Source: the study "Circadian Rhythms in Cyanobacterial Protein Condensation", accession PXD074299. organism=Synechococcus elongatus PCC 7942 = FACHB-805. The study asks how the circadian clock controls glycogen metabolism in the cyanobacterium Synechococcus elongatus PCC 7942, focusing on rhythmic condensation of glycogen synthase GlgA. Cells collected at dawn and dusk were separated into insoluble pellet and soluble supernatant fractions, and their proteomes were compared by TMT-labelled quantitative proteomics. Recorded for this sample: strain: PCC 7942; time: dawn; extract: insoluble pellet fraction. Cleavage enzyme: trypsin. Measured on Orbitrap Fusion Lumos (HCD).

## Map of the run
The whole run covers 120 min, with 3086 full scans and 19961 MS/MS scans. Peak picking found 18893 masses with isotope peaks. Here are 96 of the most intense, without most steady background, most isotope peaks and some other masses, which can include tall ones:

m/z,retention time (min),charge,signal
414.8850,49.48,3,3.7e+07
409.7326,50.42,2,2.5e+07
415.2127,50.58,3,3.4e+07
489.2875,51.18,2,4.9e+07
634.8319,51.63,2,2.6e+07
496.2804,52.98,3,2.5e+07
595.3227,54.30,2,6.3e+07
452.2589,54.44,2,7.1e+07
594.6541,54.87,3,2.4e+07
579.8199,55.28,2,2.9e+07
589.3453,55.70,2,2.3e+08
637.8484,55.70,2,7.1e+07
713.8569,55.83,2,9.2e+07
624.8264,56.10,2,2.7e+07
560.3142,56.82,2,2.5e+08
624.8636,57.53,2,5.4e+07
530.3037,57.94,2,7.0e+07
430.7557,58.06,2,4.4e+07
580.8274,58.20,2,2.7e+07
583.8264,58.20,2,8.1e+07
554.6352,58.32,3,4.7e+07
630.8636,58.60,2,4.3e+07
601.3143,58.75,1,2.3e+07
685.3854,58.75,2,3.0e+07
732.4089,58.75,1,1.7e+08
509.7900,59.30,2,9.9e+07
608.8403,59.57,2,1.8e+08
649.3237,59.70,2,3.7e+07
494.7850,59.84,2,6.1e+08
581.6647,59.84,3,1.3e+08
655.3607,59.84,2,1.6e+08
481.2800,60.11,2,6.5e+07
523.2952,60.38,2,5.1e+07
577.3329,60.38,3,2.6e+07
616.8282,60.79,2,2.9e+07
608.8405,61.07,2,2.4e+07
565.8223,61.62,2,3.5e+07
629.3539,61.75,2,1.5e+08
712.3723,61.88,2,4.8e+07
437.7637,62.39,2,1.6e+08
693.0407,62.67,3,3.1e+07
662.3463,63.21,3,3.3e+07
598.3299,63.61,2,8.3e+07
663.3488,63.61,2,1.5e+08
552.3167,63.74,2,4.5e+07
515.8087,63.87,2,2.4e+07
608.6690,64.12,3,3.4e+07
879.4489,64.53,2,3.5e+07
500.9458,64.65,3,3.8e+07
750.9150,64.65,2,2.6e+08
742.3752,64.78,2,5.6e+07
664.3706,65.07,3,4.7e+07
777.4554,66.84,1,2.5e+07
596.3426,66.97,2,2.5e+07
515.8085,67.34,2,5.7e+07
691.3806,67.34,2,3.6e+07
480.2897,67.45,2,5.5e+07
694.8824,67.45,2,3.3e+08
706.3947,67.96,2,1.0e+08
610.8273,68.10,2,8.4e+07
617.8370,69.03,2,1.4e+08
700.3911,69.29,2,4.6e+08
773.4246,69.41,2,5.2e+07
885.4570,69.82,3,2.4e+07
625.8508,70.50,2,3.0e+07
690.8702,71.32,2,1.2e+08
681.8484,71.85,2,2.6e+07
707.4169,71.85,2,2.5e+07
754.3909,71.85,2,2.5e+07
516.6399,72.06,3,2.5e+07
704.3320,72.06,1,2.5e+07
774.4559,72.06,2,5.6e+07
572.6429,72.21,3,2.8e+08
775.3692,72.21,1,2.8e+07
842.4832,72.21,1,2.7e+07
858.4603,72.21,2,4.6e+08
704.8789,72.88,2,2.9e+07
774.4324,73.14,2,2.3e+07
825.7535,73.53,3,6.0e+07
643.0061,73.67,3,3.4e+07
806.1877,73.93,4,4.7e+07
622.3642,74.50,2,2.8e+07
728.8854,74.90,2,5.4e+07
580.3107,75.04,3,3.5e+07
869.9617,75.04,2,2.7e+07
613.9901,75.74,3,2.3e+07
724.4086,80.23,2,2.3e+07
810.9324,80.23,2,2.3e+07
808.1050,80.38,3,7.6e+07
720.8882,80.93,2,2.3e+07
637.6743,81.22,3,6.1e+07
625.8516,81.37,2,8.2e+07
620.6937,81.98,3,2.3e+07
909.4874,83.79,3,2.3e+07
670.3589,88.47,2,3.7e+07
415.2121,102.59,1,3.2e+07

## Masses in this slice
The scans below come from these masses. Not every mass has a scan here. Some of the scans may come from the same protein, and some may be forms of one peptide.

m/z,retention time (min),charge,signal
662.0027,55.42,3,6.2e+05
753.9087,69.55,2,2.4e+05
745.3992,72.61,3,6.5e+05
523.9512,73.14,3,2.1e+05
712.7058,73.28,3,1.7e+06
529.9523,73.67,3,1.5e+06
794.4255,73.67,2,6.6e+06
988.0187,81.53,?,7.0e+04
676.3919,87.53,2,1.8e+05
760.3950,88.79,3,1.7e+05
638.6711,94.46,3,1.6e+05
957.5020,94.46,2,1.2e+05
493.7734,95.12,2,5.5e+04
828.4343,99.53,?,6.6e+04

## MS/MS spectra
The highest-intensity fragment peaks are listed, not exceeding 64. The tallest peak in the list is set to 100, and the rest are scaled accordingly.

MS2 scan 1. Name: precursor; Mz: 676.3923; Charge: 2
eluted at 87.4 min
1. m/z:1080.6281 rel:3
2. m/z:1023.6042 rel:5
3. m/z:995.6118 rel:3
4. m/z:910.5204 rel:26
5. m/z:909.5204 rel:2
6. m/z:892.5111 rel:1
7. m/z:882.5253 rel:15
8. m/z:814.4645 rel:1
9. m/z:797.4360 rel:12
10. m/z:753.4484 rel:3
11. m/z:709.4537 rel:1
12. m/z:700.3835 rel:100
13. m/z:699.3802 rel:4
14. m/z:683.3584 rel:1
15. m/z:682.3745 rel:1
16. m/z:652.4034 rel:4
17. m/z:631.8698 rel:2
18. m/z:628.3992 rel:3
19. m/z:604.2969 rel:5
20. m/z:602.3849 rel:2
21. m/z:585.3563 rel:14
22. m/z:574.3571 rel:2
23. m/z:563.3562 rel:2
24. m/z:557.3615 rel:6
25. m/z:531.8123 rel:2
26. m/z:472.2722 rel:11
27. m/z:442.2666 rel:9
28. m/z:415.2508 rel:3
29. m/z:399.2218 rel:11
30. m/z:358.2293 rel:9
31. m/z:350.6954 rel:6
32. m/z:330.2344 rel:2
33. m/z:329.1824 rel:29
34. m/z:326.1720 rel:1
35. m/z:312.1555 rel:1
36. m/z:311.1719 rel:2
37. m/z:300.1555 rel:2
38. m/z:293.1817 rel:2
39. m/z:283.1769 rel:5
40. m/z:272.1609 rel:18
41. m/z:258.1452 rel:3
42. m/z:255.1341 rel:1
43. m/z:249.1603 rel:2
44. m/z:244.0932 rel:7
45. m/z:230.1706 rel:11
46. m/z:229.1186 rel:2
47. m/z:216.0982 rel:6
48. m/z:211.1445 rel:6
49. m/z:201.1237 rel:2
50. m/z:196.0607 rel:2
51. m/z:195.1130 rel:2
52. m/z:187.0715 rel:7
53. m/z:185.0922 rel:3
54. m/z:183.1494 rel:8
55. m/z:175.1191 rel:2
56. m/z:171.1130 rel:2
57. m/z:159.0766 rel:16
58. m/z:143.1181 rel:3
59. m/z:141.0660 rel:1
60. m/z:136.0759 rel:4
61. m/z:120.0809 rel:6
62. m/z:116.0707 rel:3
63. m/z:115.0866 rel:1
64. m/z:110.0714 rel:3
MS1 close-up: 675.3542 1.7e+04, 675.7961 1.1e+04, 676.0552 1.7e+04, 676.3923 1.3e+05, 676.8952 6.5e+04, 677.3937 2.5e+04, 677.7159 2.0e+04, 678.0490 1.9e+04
Peptide candidates:
1. [TMT6plex]-QGGLDPLLGLS[Dehydrated]A (prob. 0.90)
Fragment assignments:
y2-H2O	141.0660
int. GL-CO	143.1181
y2	159.0766
int. GL	171.1130
int. PL-CO	183.1494
int. LD-CO	201.1237
int. PL	211.1445
int. LD	229.1186
cleaved tag	230.1706
y3	272.1609
y4-H2O	311.1719
int. LDP	326.1720
y4	329.1824
a1	330.2344
b1	358.2293
b2	415.2508
y5	442.2666
b3	472.2722
a4	557.3615
int. PLLGLS[Dehydrated]	563.3562
b4	585.3563
y7	652.4034
b5-H2O	682.3745
b5-NH3	683.3584
b5	700.3835
b6	797.4360
a7	882.5253
b7-H2O	892.5111
b7	910.5204
a8	995.6118
b8	1023.6042
b9	1080.6281

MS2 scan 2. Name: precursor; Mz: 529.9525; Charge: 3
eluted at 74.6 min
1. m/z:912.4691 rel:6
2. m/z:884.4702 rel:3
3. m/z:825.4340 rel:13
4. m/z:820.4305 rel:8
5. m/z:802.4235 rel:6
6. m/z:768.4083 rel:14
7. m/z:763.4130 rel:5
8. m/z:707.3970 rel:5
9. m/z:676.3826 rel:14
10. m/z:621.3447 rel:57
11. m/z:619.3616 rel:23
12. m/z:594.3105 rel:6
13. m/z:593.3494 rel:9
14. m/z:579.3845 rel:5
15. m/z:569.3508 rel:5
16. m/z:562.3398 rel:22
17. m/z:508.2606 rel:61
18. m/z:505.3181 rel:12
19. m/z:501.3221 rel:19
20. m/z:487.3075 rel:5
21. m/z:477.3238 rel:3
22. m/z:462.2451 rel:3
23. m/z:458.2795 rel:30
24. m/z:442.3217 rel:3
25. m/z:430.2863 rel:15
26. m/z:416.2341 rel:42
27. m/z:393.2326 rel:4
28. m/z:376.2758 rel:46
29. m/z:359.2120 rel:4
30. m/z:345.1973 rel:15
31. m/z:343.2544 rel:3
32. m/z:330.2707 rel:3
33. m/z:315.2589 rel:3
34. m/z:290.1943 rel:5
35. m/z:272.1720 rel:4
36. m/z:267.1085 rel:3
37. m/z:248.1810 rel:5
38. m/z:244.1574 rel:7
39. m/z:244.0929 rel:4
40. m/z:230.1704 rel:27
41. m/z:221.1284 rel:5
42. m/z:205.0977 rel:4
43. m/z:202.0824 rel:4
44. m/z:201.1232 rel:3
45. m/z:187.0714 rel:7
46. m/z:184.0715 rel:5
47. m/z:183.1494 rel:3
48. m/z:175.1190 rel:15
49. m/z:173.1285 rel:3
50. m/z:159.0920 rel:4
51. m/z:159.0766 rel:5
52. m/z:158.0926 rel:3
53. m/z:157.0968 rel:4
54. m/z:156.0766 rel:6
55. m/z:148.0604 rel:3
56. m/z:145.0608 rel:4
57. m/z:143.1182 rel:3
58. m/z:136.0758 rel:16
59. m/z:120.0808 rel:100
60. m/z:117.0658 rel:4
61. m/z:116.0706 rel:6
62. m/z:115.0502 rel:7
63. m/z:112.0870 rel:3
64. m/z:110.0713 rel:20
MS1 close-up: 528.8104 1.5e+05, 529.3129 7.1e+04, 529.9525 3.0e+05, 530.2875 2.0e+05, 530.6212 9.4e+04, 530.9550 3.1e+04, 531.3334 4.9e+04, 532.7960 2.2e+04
Peptide candidates:
1. [TMT6plex]-YDIFGSGGGEK[TMT6plex] (prob. 0.99)
Fragment assignments:
int. GG	115.0502
int. GS-CO	117.0658
immonium F	120.0808
immonium Y	136.0758
int. GS	145.0608
int. GE-CO	159.0766
int. GSG-H2O	184.0715
int. GE	187.0714
int. GSG	202.0824
int. FG	205.0977
cleaved tag	230.1704
int. GGE	244.0929
y2-H2O++	244.1574
y1	376.2758
b1	393.2326
y2-H2O	487.3075
y2	505.3181
b2	508.2606
y3	562.3398
a3	593.3494
y4	619.3616
b3	621.3447
y5	676.3826
y6	763.4130
b4	768.4083
y7-H2O	802.4235
y7	820.4305
b5	825.4340
a6	884.4702
b6	912.4691

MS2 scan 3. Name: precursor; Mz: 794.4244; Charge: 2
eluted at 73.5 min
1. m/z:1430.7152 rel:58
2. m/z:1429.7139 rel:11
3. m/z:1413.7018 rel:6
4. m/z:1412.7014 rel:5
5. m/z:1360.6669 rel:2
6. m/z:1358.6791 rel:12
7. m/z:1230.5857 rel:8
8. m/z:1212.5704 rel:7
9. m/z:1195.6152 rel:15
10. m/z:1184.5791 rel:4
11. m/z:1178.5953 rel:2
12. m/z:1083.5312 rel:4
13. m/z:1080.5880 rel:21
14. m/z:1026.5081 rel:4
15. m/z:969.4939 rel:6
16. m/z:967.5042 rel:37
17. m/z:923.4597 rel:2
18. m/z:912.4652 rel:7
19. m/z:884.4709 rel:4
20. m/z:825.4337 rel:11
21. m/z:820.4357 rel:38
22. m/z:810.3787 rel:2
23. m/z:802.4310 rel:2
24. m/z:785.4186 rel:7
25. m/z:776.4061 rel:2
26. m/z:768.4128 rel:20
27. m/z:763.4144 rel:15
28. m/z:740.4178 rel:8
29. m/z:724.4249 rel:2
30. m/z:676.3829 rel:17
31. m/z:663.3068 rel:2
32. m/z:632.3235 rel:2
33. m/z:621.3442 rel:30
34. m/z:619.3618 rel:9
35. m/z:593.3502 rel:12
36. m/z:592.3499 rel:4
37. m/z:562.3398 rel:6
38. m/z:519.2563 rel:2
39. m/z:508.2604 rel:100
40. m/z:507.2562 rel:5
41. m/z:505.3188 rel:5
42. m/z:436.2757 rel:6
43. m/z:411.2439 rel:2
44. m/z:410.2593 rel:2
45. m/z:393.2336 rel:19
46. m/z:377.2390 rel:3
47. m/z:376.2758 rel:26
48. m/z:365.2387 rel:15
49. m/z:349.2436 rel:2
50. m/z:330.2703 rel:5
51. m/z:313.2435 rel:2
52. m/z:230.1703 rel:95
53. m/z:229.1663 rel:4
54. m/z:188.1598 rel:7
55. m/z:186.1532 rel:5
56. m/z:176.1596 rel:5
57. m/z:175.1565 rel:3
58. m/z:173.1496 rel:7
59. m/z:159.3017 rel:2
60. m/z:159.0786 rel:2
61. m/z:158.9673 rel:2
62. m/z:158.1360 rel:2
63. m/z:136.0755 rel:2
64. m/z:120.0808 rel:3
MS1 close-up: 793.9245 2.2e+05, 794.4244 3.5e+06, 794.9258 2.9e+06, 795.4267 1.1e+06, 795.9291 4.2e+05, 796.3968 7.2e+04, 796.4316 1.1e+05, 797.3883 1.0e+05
The same neutral mass as scan 2, at another charge. Recurring here: scan 2's b6, y1, y2, y3, y4, y5, y6 and y7.
Peptide candidates:
1. [TMT6plex]-YDIFGSGGGEK[TMT6plex] (prob. 0.99)
Fragment assignments:
immonium F	120.0808
immonium Y	136.0755
cleaved tag	230.1703
a1	365.2387
y1	376.2758
b1	393.2336
y2	505.3188
b2	508.2604
y3	562.3398
a3	593.3502
y4	619.3618
b3	621.3442
y5	676.3829
a4	740.4178
y6	763.4144
b4	768.4128
p-H2O++	785.4186
y7-H2O	802.4310
y7	820.4357
b5	825.4337
a6	884.4709
b6	912.4652
y8	967.5042
b7	969.4939
b8	1026.5081
y9	1080.5880
b9	1083.5312
y10-NH3	1178.5953
a10	1184.5791
y10	1195.6152
b10	1212.5704

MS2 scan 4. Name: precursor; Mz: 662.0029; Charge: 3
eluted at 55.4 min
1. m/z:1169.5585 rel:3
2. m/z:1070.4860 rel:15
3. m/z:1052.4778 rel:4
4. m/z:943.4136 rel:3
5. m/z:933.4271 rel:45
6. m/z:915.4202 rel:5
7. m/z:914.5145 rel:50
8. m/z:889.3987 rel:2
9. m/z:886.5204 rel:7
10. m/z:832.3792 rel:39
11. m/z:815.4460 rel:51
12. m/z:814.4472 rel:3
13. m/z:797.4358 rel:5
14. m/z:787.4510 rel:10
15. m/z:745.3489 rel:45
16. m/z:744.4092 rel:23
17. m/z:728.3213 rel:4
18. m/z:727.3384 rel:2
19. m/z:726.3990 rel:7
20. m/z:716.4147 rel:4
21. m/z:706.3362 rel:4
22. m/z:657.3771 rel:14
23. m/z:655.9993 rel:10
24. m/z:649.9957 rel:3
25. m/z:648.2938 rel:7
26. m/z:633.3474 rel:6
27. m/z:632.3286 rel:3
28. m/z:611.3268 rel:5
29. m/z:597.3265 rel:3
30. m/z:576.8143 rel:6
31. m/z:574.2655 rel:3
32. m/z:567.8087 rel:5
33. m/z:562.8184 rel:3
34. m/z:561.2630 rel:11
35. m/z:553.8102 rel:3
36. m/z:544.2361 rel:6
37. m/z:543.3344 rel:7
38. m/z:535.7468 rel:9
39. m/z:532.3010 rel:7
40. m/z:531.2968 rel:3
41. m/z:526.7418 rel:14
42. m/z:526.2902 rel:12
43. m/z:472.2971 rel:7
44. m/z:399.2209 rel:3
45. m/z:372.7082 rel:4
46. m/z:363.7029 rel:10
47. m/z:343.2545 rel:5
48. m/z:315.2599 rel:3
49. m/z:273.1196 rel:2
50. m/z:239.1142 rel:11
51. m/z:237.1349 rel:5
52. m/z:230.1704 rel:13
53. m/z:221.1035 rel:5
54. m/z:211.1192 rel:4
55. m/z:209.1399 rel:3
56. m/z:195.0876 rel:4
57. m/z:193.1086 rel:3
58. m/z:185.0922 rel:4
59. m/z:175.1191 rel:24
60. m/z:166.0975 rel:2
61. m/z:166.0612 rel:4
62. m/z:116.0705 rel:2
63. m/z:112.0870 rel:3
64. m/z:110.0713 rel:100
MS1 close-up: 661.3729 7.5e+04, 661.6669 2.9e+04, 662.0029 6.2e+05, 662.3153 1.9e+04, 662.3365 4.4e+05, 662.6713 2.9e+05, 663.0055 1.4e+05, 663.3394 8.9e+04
Peptide candidates:
1. [TMT6plex]-IEANSAVHTSPSPSSDR (prob. 0.99)
Fragment assignments:
immonium H	110.0713
immonium R-NH3	112.0870
y1	175.1191
int. SP	185.0922
int. VH-CO	209.1399
int. HT-CO	211.1192
int. HT-H2O	221.1035
cleaved tag	230.1704
int. VH	237.1349
int. HT	239.1142
y2-NH3	273.1196
a1	315.2599
b1	343.2545
b2	472.2971
b8++	526.2902
y10-H2O++	526.7418
y10++	535.7468
b3	543.3344
y5-NH3	544.2361
y5	561.2630
b9-H2O++	567.8087
b9++	576.8143
b10-H2O++	611.3268
y6	648.2938
p-H2O+++	655.9993
b4	657.3771
a5	716.4147
b5-H2O	726.3990
y7-H2O	727.3384
y7-NH3	728.3213
b5	744.4092
y7	745.3489
a6	787.4510
b6-H2O	797.4358
b6	815.4460
y8	832.3792
a7	886.5204
b7	914.5145
y9-H2O	915.4202
y9	933.4271
y10-H2O	1052.4778
y10	1070.4860
y11	1169.5585

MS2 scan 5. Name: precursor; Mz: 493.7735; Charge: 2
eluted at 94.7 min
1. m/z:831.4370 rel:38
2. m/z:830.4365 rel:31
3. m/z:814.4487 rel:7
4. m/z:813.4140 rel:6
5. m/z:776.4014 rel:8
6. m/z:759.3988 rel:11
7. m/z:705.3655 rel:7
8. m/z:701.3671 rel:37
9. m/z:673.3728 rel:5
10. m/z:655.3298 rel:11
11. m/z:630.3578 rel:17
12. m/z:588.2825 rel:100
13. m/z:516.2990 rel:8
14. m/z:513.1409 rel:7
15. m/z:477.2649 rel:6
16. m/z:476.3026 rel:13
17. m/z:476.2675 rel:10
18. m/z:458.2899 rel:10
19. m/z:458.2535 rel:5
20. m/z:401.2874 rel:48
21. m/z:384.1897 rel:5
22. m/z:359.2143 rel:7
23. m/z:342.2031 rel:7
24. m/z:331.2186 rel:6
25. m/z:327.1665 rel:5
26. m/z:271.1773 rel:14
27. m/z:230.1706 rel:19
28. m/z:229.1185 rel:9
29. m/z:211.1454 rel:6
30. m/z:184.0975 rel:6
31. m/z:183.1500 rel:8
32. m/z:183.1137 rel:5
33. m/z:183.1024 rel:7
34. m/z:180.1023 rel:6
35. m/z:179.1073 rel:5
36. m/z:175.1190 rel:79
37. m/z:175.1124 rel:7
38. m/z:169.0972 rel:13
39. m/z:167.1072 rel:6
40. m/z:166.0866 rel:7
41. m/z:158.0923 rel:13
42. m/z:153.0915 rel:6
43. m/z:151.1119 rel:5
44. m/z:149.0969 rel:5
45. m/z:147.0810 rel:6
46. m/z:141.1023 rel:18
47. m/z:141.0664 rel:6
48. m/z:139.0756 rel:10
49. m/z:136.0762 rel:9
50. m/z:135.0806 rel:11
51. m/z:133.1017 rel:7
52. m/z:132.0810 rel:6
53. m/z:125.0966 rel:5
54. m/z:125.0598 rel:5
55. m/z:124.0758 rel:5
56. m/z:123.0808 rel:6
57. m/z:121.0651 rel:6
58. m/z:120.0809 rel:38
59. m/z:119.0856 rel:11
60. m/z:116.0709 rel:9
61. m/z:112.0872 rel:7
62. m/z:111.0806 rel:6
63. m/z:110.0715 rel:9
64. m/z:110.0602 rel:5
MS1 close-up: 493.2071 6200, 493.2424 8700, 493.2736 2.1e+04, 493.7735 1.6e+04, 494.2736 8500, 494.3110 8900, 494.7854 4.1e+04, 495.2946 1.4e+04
Peptide candidates: unknown

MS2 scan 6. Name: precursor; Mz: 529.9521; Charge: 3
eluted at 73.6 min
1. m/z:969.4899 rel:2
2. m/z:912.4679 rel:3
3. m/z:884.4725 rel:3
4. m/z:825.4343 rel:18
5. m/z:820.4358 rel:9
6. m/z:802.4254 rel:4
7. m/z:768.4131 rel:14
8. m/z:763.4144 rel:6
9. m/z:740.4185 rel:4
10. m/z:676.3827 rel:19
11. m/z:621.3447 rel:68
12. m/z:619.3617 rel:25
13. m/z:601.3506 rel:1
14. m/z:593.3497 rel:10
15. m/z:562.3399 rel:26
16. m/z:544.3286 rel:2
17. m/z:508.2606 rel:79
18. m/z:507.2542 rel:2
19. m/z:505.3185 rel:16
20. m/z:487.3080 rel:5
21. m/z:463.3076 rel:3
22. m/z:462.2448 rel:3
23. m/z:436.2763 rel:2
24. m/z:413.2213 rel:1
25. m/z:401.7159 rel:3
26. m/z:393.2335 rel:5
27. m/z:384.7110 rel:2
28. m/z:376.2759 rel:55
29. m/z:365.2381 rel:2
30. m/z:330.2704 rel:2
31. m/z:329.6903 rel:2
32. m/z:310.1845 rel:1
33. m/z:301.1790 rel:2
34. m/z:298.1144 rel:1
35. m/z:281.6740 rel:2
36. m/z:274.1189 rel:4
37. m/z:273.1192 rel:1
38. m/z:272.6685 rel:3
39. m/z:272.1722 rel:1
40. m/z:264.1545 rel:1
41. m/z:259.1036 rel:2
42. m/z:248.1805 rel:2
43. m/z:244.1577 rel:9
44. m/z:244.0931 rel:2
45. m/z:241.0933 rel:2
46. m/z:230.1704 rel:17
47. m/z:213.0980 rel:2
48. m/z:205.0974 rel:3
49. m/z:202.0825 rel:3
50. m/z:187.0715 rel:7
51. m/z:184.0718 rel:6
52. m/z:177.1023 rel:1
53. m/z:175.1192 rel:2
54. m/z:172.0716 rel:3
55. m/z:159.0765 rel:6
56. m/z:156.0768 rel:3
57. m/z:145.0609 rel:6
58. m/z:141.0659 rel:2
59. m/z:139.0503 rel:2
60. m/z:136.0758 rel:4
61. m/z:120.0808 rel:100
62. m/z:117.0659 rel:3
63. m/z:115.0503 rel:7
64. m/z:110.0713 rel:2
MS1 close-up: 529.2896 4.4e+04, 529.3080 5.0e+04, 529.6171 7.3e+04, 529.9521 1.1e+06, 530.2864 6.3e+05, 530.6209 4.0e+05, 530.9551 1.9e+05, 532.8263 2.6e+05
Same neutral mass as scan 3, in a different charge state and at about the same time. The peaks in common include scan 3's b7, y1, y2, y3, y4, y5, y6 and y7.
Peptide candidates:
1. [TMT6plex]-YDIFGSGGGEK[TMT6plex] (prob. 0.99)
Fragment assignments:
int. GG	115.0503
int. GS-CO	117.0659
immonium F	120.0808
immonium Y	136.0758
int. GS	145.0609
int. GE-CO	159.0765
int. GGG	172.0716
int. FG-CO	177.1023
int. GSG-H2O	184.0718
int. GE	187.0715
int. GSG	202.0825
int. FG	205.0974
cleaved tag	230.1704
int. GGE	244.0931
y2-H2O++	244.1577
int. GSGG	259.1036
y3-H2O++	272.6685
y3++	281.6740
y4-H2O++	301.1790
y4++	310.1845
y5-H2O++	329.6903
a1	365.2381
y1	376.2759
b1	393.2335
y7-H2O++	401.7159
y2-H2O	487.3080
y2	505.3185
b2	508.2606
y3-H2O	544.3286
y3	562.3399
a3	593.3497
y4-H2O	601.3506
y4	619.3617
b3	621.3447
y5	676.3827
a4	740.4185
y6	763.4144
b4	768.4131
y7-H2O	802.4254
y7	820.4358
b5	825.4343
a6	884.4725
b6	912.4679
b7	969.4899

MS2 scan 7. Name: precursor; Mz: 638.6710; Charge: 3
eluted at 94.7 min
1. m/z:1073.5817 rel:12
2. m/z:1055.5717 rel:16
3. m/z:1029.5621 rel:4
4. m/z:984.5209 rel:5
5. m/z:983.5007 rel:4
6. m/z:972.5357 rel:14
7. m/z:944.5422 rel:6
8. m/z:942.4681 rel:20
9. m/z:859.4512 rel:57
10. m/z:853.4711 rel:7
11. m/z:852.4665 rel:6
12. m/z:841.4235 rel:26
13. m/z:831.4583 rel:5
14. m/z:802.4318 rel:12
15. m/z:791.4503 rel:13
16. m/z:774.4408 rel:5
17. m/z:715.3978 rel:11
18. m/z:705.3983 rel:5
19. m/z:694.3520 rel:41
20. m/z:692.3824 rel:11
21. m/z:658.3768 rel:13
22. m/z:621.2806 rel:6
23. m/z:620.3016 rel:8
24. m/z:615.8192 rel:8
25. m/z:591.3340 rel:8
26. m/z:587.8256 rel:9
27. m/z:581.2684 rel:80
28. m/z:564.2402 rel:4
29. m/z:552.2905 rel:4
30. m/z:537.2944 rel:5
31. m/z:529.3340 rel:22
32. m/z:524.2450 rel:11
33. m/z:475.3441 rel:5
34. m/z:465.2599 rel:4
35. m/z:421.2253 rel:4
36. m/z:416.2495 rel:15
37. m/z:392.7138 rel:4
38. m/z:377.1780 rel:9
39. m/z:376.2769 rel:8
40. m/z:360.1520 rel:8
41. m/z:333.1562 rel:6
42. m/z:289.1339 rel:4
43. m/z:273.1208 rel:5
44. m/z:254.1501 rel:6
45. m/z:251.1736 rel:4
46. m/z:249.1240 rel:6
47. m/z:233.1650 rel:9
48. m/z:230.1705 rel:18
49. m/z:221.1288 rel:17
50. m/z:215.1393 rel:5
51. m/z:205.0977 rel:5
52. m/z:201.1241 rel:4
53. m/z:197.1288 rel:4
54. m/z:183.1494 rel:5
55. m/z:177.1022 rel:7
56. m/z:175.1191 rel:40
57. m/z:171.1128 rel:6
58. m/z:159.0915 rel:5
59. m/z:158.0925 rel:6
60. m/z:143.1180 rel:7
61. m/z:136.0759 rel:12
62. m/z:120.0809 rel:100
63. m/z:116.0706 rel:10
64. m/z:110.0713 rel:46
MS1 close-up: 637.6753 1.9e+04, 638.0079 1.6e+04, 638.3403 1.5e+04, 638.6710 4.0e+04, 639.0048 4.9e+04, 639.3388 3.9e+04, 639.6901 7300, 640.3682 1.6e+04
Peptide candidates:
1. [TMT6plex]-WIEGSGLTFLGFSDR (prob. 0.99)
Fragment assignments:
immonium F	120.0809
int. GL-CO	143.1180
y1-NH3	158.0925
immonium W	159.0915
int. GL	171.1128
y1	175.1191
int. GF-CO	177.1022
int. LT-H2O	197.1288
int. GF	205.0977
int. LT	215.1393
int. TF-CO	221.1288
cleaved tag	230.1705
int. TF	249.1240
y2-NH3	273.1208
y3-NH3	360.1520
y3	377.1780
b1	416.2495
y4	524.2450
b2	529.3340
y5-NH3	564.2402
y5	581.2684
y12-NH3++	620.3016
b3	658.3768
y6	694.3520
b4	715.3978
a5	774.4408
b5	802.4318
a6	831.4583
y7	841.4235
b6	859.4512
y8	942.4681
a7	944.5422
b7	972.5357
b8	1073.5817

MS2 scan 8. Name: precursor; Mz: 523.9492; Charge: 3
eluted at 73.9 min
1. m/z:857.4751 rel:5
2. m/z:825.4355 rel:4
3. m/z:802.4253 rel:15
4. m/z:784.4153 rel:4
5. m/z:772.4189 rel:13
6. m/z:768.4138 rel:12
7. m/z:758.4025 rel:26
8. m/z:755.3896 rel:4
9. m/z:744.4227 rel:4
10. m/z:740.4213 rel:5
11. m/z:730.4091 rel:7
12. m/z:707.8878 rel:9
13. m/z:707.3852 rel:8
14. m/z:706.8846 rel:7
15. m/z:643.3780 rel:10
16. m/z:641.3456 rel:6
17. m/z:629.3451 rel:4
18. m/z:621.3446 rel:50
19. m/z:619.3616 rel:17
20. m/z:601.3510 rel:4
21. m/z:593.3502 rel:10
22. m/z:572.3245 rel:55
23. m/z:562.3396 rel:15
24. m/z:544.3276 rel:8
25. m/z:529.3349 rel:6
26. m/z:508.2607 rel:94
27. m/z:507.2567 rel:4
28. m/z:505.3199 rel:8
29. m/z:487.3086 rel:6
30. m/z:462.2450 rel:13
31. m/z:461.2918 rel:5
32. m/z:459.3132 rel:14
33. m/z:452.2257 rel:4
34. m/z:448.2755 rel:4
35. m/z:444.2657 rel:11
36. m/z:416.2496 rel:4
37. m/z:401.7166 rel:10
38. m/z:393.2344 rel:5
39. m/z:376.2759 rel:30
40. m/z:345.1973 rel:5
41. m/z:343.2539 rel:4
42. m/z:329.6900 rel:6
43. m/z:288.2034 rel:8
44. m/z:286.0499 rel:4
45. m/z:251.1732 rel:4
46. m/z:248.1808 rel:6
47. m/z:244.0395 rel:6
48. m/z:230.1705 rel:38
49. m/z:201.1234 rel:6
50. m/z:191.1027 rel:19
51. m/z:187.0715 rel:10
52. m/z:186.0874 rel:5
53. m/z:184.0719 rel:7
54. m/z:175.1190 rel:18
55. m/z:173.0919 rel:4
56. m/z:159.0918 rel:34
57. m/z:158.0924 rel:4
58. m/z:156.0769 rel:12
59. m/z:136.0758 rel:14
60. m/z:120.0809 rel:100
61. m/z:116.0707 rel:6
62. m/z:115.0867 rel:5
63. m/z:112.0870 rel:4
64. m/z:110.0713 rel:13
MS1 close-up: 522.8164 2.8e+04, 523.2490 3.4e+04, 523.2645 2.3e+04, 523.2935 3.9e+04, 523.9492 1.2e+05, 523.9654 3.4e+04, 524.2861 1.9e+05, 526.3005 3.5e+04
Peptide candidates: no reliable match

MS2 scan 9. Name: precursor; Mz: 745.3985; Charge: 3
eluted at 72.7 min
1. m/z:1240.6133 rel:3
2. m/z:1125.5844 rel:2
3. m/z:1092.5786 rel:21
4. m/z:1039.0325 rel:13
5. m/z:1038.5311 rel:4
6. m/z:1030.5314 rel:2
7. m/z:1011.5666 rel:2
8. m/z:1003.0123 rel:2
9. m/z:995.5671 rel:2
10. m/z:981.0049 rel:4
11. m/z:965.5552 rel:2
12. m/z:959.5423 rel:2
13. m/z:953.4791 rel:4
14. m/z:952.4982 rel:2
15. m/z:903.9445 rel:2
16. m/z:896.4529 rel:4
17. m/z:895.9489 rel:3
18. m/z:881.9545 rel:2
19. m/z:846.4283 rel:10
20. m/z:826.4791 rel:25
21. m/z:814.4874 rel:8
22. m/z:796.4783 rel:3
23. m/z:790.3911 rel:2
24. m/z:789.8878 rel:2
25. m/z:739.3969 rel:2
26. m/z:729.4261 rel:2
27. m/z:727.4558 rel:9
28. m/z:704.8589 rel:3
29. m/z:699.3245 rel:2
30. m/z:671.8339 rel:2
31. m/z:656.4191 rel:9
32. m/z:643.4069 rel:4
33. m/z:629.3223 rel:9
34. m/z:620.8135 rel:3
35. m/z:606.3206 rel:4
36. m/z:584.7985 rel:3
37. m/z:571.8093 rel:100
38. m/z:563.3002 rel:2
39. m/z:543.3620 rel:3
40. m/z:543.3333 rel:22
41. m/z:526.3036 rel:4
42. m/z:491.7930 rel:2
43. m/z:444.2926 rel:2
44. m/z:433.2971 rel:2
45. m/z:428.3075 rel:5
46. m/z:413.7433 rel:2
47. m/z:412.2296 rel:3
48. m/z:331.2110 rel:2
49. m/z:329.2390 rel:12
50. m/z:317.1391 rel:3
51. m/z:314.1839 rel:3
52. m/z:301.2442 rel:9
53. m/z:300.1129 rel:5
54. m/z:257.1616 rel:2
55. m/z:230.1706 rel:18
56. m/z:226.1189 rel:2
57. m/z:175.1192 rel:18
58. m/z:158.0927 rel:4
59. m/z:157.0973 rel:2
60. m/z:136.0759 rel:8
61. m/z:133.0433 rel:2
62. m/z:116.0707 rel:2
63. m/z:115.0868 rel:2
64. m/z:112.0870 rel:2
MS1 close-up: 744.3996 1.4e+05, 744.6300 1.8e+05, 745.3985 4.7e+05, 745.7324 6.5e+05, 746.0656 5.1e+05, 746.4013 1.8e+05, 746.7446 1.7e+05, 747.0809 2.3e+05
Peptide candidates:
1. [TMT6plex]-VVDIASYN[Deamidated]C[Carbamidomethyl]RPGEVIGVR (prob. 0.99)
Fragment assignments:
immonium R-NH3	112.0870
immonium C(cam)	133.0433
immonium Y	136.0759
int. GV	157.0973
y1-NH3	158.0927
y1	175.1192
cleaved tag	230.1706
y2-NH3	257.1616
a1	301.2442
y3-NH3	314.1839
int. C[Carbamidomethyl]R	317.1391
b1	329.2390
y3	331.2110
y8++	413.7433
b2	428.3075
y4	444.2926
y9++	491.7930
b3	543.3333
y5	543.3620
y10-NH3++	563.3002
y10++	571.8093
y11-NH3++	620.8135
y11++	629.3223
b4	656.4191
b10++	704.8589
b5	727.4558
y7	729.4261
p-H2O+++	739.3969
y14++	789.8878
y14++ 13C	790.3911
b6-H2O	796.4783
b6	814.4874
y8	826.4791
b14++	895.9489
b14++ 13C	896.4529
y16++	903.9445
b15++	952.4982
y17++	953.4791
b7-H2O	959.5423
y9-NH3	965.5552
b16++	981.0049
b17++	1030.5314
b8	1092.5786
y10-NH3	1125.5844
y11-NH3	1240.6133

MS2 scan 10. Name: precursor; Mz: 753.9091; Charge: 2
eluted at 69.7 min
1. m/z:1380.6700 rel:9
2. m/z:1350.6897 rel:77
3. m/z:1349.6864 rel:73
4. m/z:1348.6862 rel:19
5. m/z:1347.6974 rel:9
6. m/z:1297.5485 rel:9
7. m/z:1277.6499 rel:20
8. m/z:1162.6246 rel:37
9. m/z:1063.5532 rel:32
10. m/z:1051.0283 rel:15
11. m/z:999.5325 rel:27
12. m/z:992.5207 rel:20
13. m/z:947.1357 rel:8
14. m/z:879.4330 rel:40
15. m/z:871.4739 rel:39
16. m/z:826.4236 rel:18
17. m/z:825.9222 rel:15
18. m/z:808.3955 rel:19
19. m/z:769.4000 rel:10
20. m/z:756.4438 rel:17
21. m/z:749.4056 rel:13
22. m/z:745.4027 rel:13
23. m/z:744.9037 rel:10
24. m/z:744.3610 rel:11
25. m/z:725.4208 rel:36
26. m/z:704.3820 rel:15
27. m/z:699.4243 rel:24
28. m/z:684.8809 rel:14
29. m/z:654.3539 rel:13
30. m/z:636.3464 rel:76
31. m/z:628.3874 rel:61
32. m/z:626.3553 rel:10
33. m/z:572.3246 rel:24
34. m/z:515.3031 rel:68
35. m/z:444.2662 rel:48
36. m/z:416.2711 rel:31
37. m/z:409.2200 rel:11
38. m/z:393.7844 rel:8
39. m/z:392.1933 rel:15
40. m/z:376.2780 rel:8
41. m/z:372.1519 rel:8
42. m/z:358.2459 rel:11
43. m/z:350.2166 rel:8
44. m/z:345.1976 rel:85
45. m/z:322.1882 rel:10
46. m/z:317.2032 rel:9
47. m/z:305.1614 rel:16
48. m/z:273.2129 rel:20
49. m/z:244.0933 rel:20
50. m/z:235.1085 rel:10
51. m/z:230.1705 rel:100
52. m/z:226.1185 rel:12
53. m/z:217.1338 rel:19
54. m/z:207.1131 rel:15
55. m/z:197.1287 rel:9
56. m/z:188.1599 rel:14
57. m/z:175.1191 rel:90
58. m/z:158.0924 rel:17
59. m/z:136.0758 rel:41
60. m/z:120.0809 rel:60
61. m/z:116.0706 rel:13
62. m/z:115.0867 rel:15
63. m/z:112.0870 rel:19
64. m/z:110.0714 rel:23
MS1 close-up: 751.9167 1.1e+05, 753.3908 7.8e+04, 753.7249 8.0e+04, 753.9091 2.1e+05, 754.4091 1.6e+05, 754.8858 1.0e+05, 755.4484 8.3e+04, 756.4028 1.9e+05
Peptide candidates:
1. [TMT6plex]-DVAIAGDQVSFR (prob. 0.99)
Fragment assignments:
immonium R-NH3	112.0870
immonium F	120.0809
y1-NH3	158.0924
y1	175.1191
int. SF-CO	207.1131
cleaved tag	230.1705
int. SF	235.1085
int. DQ	244.0933
y2-NH3	305.1614
a1	317.2032
y2	322.1882
b1	345.1976
int. AGDQ	372.1519
y3-NH3	392.1933
y3	409.2200
a2	416.2711
b2	444.2662
b3	515.3031
b4	628.3874
y5	636.3464
b5	699.4243
p-H2O++	744.9037
p-NH3++	745.4027
b6	756.4438
y7	808.3955
b7	871.4739
y8	879.4330
y9	992.5207
b8	999.5325
y10	1063.5532
y11	1162.6246

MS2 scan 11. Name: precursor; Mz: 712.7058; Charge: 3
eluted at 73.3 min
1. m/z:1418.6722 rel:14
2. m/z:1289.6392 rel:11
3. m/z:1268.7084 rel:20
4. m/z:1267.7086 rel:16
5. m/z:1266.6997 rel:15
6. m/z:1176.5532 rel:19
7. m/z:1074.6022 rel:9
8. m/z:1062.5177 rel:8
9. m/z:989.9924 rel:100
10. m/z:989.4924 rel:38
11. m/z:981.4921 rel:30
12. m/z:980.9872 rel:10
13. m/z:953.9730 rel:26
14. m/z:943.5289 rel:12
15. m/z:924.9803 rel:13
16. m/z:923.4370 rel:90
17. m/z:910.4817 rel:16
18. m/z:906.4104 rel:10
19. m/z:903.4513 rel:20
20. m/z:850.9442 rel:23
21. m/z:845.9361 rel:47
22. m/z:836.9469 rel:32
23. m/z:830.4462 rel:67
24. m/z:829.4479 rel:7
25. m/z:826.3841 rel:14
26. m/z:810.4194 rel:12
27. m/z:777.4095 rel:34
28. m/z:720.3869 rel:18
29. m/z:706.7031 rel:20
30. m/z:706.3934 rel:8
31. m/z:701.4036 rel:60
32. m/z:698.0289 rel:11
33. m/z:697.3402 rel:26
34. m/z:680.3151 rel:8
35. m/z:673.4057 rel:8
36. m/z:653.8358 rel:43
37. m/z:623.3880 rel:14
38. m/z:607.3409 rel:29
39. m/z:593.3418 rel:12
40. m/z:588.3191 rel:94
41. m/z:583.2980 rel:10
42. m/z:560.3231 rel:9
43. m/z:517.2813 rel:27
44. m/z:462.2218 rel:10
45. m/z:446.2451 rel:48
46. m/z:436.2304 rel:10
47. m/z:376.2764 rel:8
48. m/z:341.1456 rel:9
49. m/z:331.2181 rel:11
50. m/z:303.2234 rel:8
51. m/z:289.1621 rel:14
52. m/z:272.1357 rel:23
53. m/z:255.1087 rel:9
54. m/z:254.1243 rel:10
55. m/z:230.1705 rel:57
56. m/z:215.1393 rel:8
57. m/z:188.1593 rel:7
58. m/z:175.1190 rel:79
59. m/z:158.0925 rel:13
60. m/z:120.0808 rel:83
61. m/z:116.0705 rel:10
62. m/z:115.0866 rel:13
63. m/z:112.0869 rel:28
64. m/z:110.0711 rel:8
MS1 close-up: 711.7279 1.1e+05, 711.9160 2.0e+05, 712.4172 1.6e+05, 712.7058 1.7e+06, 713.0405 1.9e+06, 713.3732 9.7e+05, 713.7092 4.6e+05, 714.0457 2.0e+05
Peptide candidates:
1. [TMT6plex]-TDAAIELNRPENFFNR (prob. 0.99)
Fragment assignments:
immonium R-NH3	112.0869
immonium F	120.0808
y1-NH3	158.0925
y1	175.1190
cleaved tag	230.1705
y2-NH3	272.1357
y2	289.1621
a1	303.2234
b1	331.2181
int. PEN	341.1456
y3	436.2304
b2	446.2451
y7++	462.2218
b3	517.2813
a4	560.3231
y4	583.2980
b4	588.3191
b9++	607.3409
y10++	653.8358
a5	673.4057
y5-NH3	680.3151
y5	697.3402
b5	701.4036
p-H2O+++	706.7031
b11++	720.3869
b12++	777.4095
y13++	810.4194
y6	826.3841
b6	830.4462
y14++	845.9361
b13++	850.9442
y15++	903.4513
y7-NH3	906.4104
y7	923.4370
b7	943.5289
b15++	981.4921
y8-NH3	1062.5177
y9-NH3	1176.5532
y10-NH3	1289.6392
y11-NH3	1418.6722

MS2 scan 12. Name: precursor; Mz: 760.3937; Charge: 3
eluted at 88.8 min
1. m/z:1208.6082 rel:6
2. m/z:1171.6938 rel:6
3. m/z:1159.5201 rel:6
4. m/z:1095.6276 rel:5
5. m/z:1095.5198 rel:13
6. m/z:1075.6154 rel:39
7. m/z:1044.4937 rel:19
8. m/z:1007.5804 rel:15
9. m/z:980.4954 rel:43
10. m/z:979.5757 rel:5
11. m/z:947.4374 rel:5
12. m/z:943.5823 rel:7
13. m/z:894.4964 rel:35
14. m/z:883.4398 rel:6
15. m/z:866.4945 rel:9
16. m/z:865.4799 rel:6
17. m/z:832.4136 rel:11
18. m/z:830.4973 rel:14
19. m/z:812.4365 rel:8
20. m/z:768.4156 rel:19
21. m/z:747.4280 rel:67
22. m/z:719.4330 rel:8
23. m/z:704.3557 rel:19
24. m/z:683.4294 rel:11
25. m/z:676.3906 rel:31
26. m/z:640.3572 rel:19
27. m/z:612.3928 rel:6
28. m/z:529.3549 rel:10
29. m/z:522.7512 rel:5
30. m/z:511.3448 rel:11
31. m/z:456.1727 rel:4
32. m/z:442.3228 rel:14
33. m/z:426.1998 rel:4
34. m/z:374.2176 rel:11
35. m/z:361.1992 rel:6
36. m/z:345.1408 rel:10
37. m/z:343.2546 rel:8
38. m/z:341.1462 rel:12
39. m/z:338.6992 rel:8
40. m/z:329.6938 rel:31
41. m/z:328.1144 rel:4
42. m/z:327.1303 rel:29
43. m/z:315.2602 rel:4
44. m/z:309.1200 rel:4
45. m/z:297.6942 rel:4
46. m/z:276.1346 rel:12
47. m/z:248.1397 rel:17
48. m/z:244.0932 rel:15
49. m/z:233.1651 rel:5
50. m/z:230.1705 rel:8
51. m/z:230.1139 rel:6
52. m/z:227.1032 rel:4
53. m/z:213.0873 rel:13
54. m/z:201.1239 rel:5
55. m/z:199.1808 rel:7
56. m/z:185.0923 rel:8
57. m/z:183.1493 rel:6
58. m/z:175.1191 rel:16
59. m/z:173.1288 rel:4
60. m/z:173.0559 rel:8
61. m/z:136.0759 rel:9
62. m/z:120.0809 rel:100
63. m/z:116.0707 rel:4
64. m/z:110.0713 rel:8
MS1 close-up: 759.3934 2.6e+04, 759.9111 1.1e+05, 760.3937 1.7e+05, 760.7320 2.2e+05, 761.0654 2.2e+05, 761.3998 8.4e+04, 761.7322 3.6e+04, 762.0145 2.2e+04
Peptide candidates:
1. [TMT6plex]-LVSM[Oxidation]AFLIDPDQPVM[Oxidation]WR (prob. 0.99)
Fragment assignments:
immonium F	120.0809
y1	175.1191
int. DP-CO	185.0923
int. DP	213.0873
cleaved tag	230.1705
int. DQ	244.0932
a1	315.2602
int. DPD	328.1144
int. PDQ	341.1462
b1	343.2546
y2	361.1992
b2	442.3228
int. DPDQ	456.1727
b3-H2O	511.3448
y8++	522.7512
b3	529.3549
b4-CH4SO	612.3928
y5-CH4SO	640.3572
b4	676.3906
b5-CH4SO	683.4294
y5	704.3557
a5	719.4330
b5	747.4280
y6-CH4SO	768.4156
b6-CH4SO	830.4973
y6	832.4136
a6	866.4945
y7-CH4SO	883.4398
b6	894.4964
b7-CH4SO	943.5823
y7	947.4374
a7	979.5757
y8-CH4SO	980.4954
b7	1007.5804
y8	1044.4937
y9-CH4SO	1095.5198
y9	1159.5201
b9-CH4SO	1171.6938
y10-CH4SO	1208.6082

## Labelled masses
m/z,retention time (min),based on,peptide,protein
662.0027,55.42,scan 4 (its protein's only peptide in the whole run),[TMT6plex]-IEANSAVHTSPSPSSDR,Rho termination factor-like N-terminal domain-containing protein (Q31PL8) (rests on one peptide)
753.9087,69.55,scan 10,[TMT6plex]-DVAIAGDQVSFR,Iron-sulfur cluster carrier protein (Q31P84)
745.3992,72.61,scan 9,[TMT6plex]-VVDIASYN[Deamidated]C[Carbamidomethyl]RPGEVIGVR,rpsD
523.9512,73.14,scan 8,unknown,-
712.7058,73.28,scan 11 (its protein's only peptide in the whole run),[TMT6plex]-TDAAIELNRPENFFNR,ppk (rests on one peptide)
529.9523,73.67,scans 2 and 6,[TMT6plex]-YDIFGSGGGEK[TMT6plex],Iron-sulfur cluster carrier protein (Q31P84)
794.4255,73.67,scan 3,[TMT6plex]-YDIFGSGGGEK[TMT6plex],Iron-sulfur cluster carrier protein (Q31P84)
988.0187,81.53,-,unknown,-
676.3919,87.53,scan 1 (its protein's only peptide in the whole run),[TMT6plex]-QGGLDPLLGLS[Dehydrated]A,Glutaredoxin (Q31KR6) (rests on one peptide)
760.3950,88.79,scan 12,[TMT6plex]-LVSM[Oxidation]AFLIDPDQPVM[Oxidation]WR,Iron-sulfur cluster carrier protein (Q31P84)
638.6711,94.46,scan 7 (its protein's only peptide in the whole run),[TMT6plex]-WIEGSGLTFLGFSDR,syc1184_c (rests on one peptide)
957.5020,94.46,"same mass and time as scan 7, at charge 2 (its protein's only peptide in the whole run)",[TMT6plex]-WIEGSGLTFLGFSDR,syc1184_c (rests on one peptide)
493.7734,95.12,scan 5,unknown,-
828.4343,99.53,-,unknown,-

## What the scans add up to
- Scans 2, 3, 6, 10 and 12: 3 peptides of Iron-sulfur cluster carrier protein (Synpcc7942_1105, Q31P84). These scans cover residues 32-43, 174-190 and 285-295 of its 361 residues.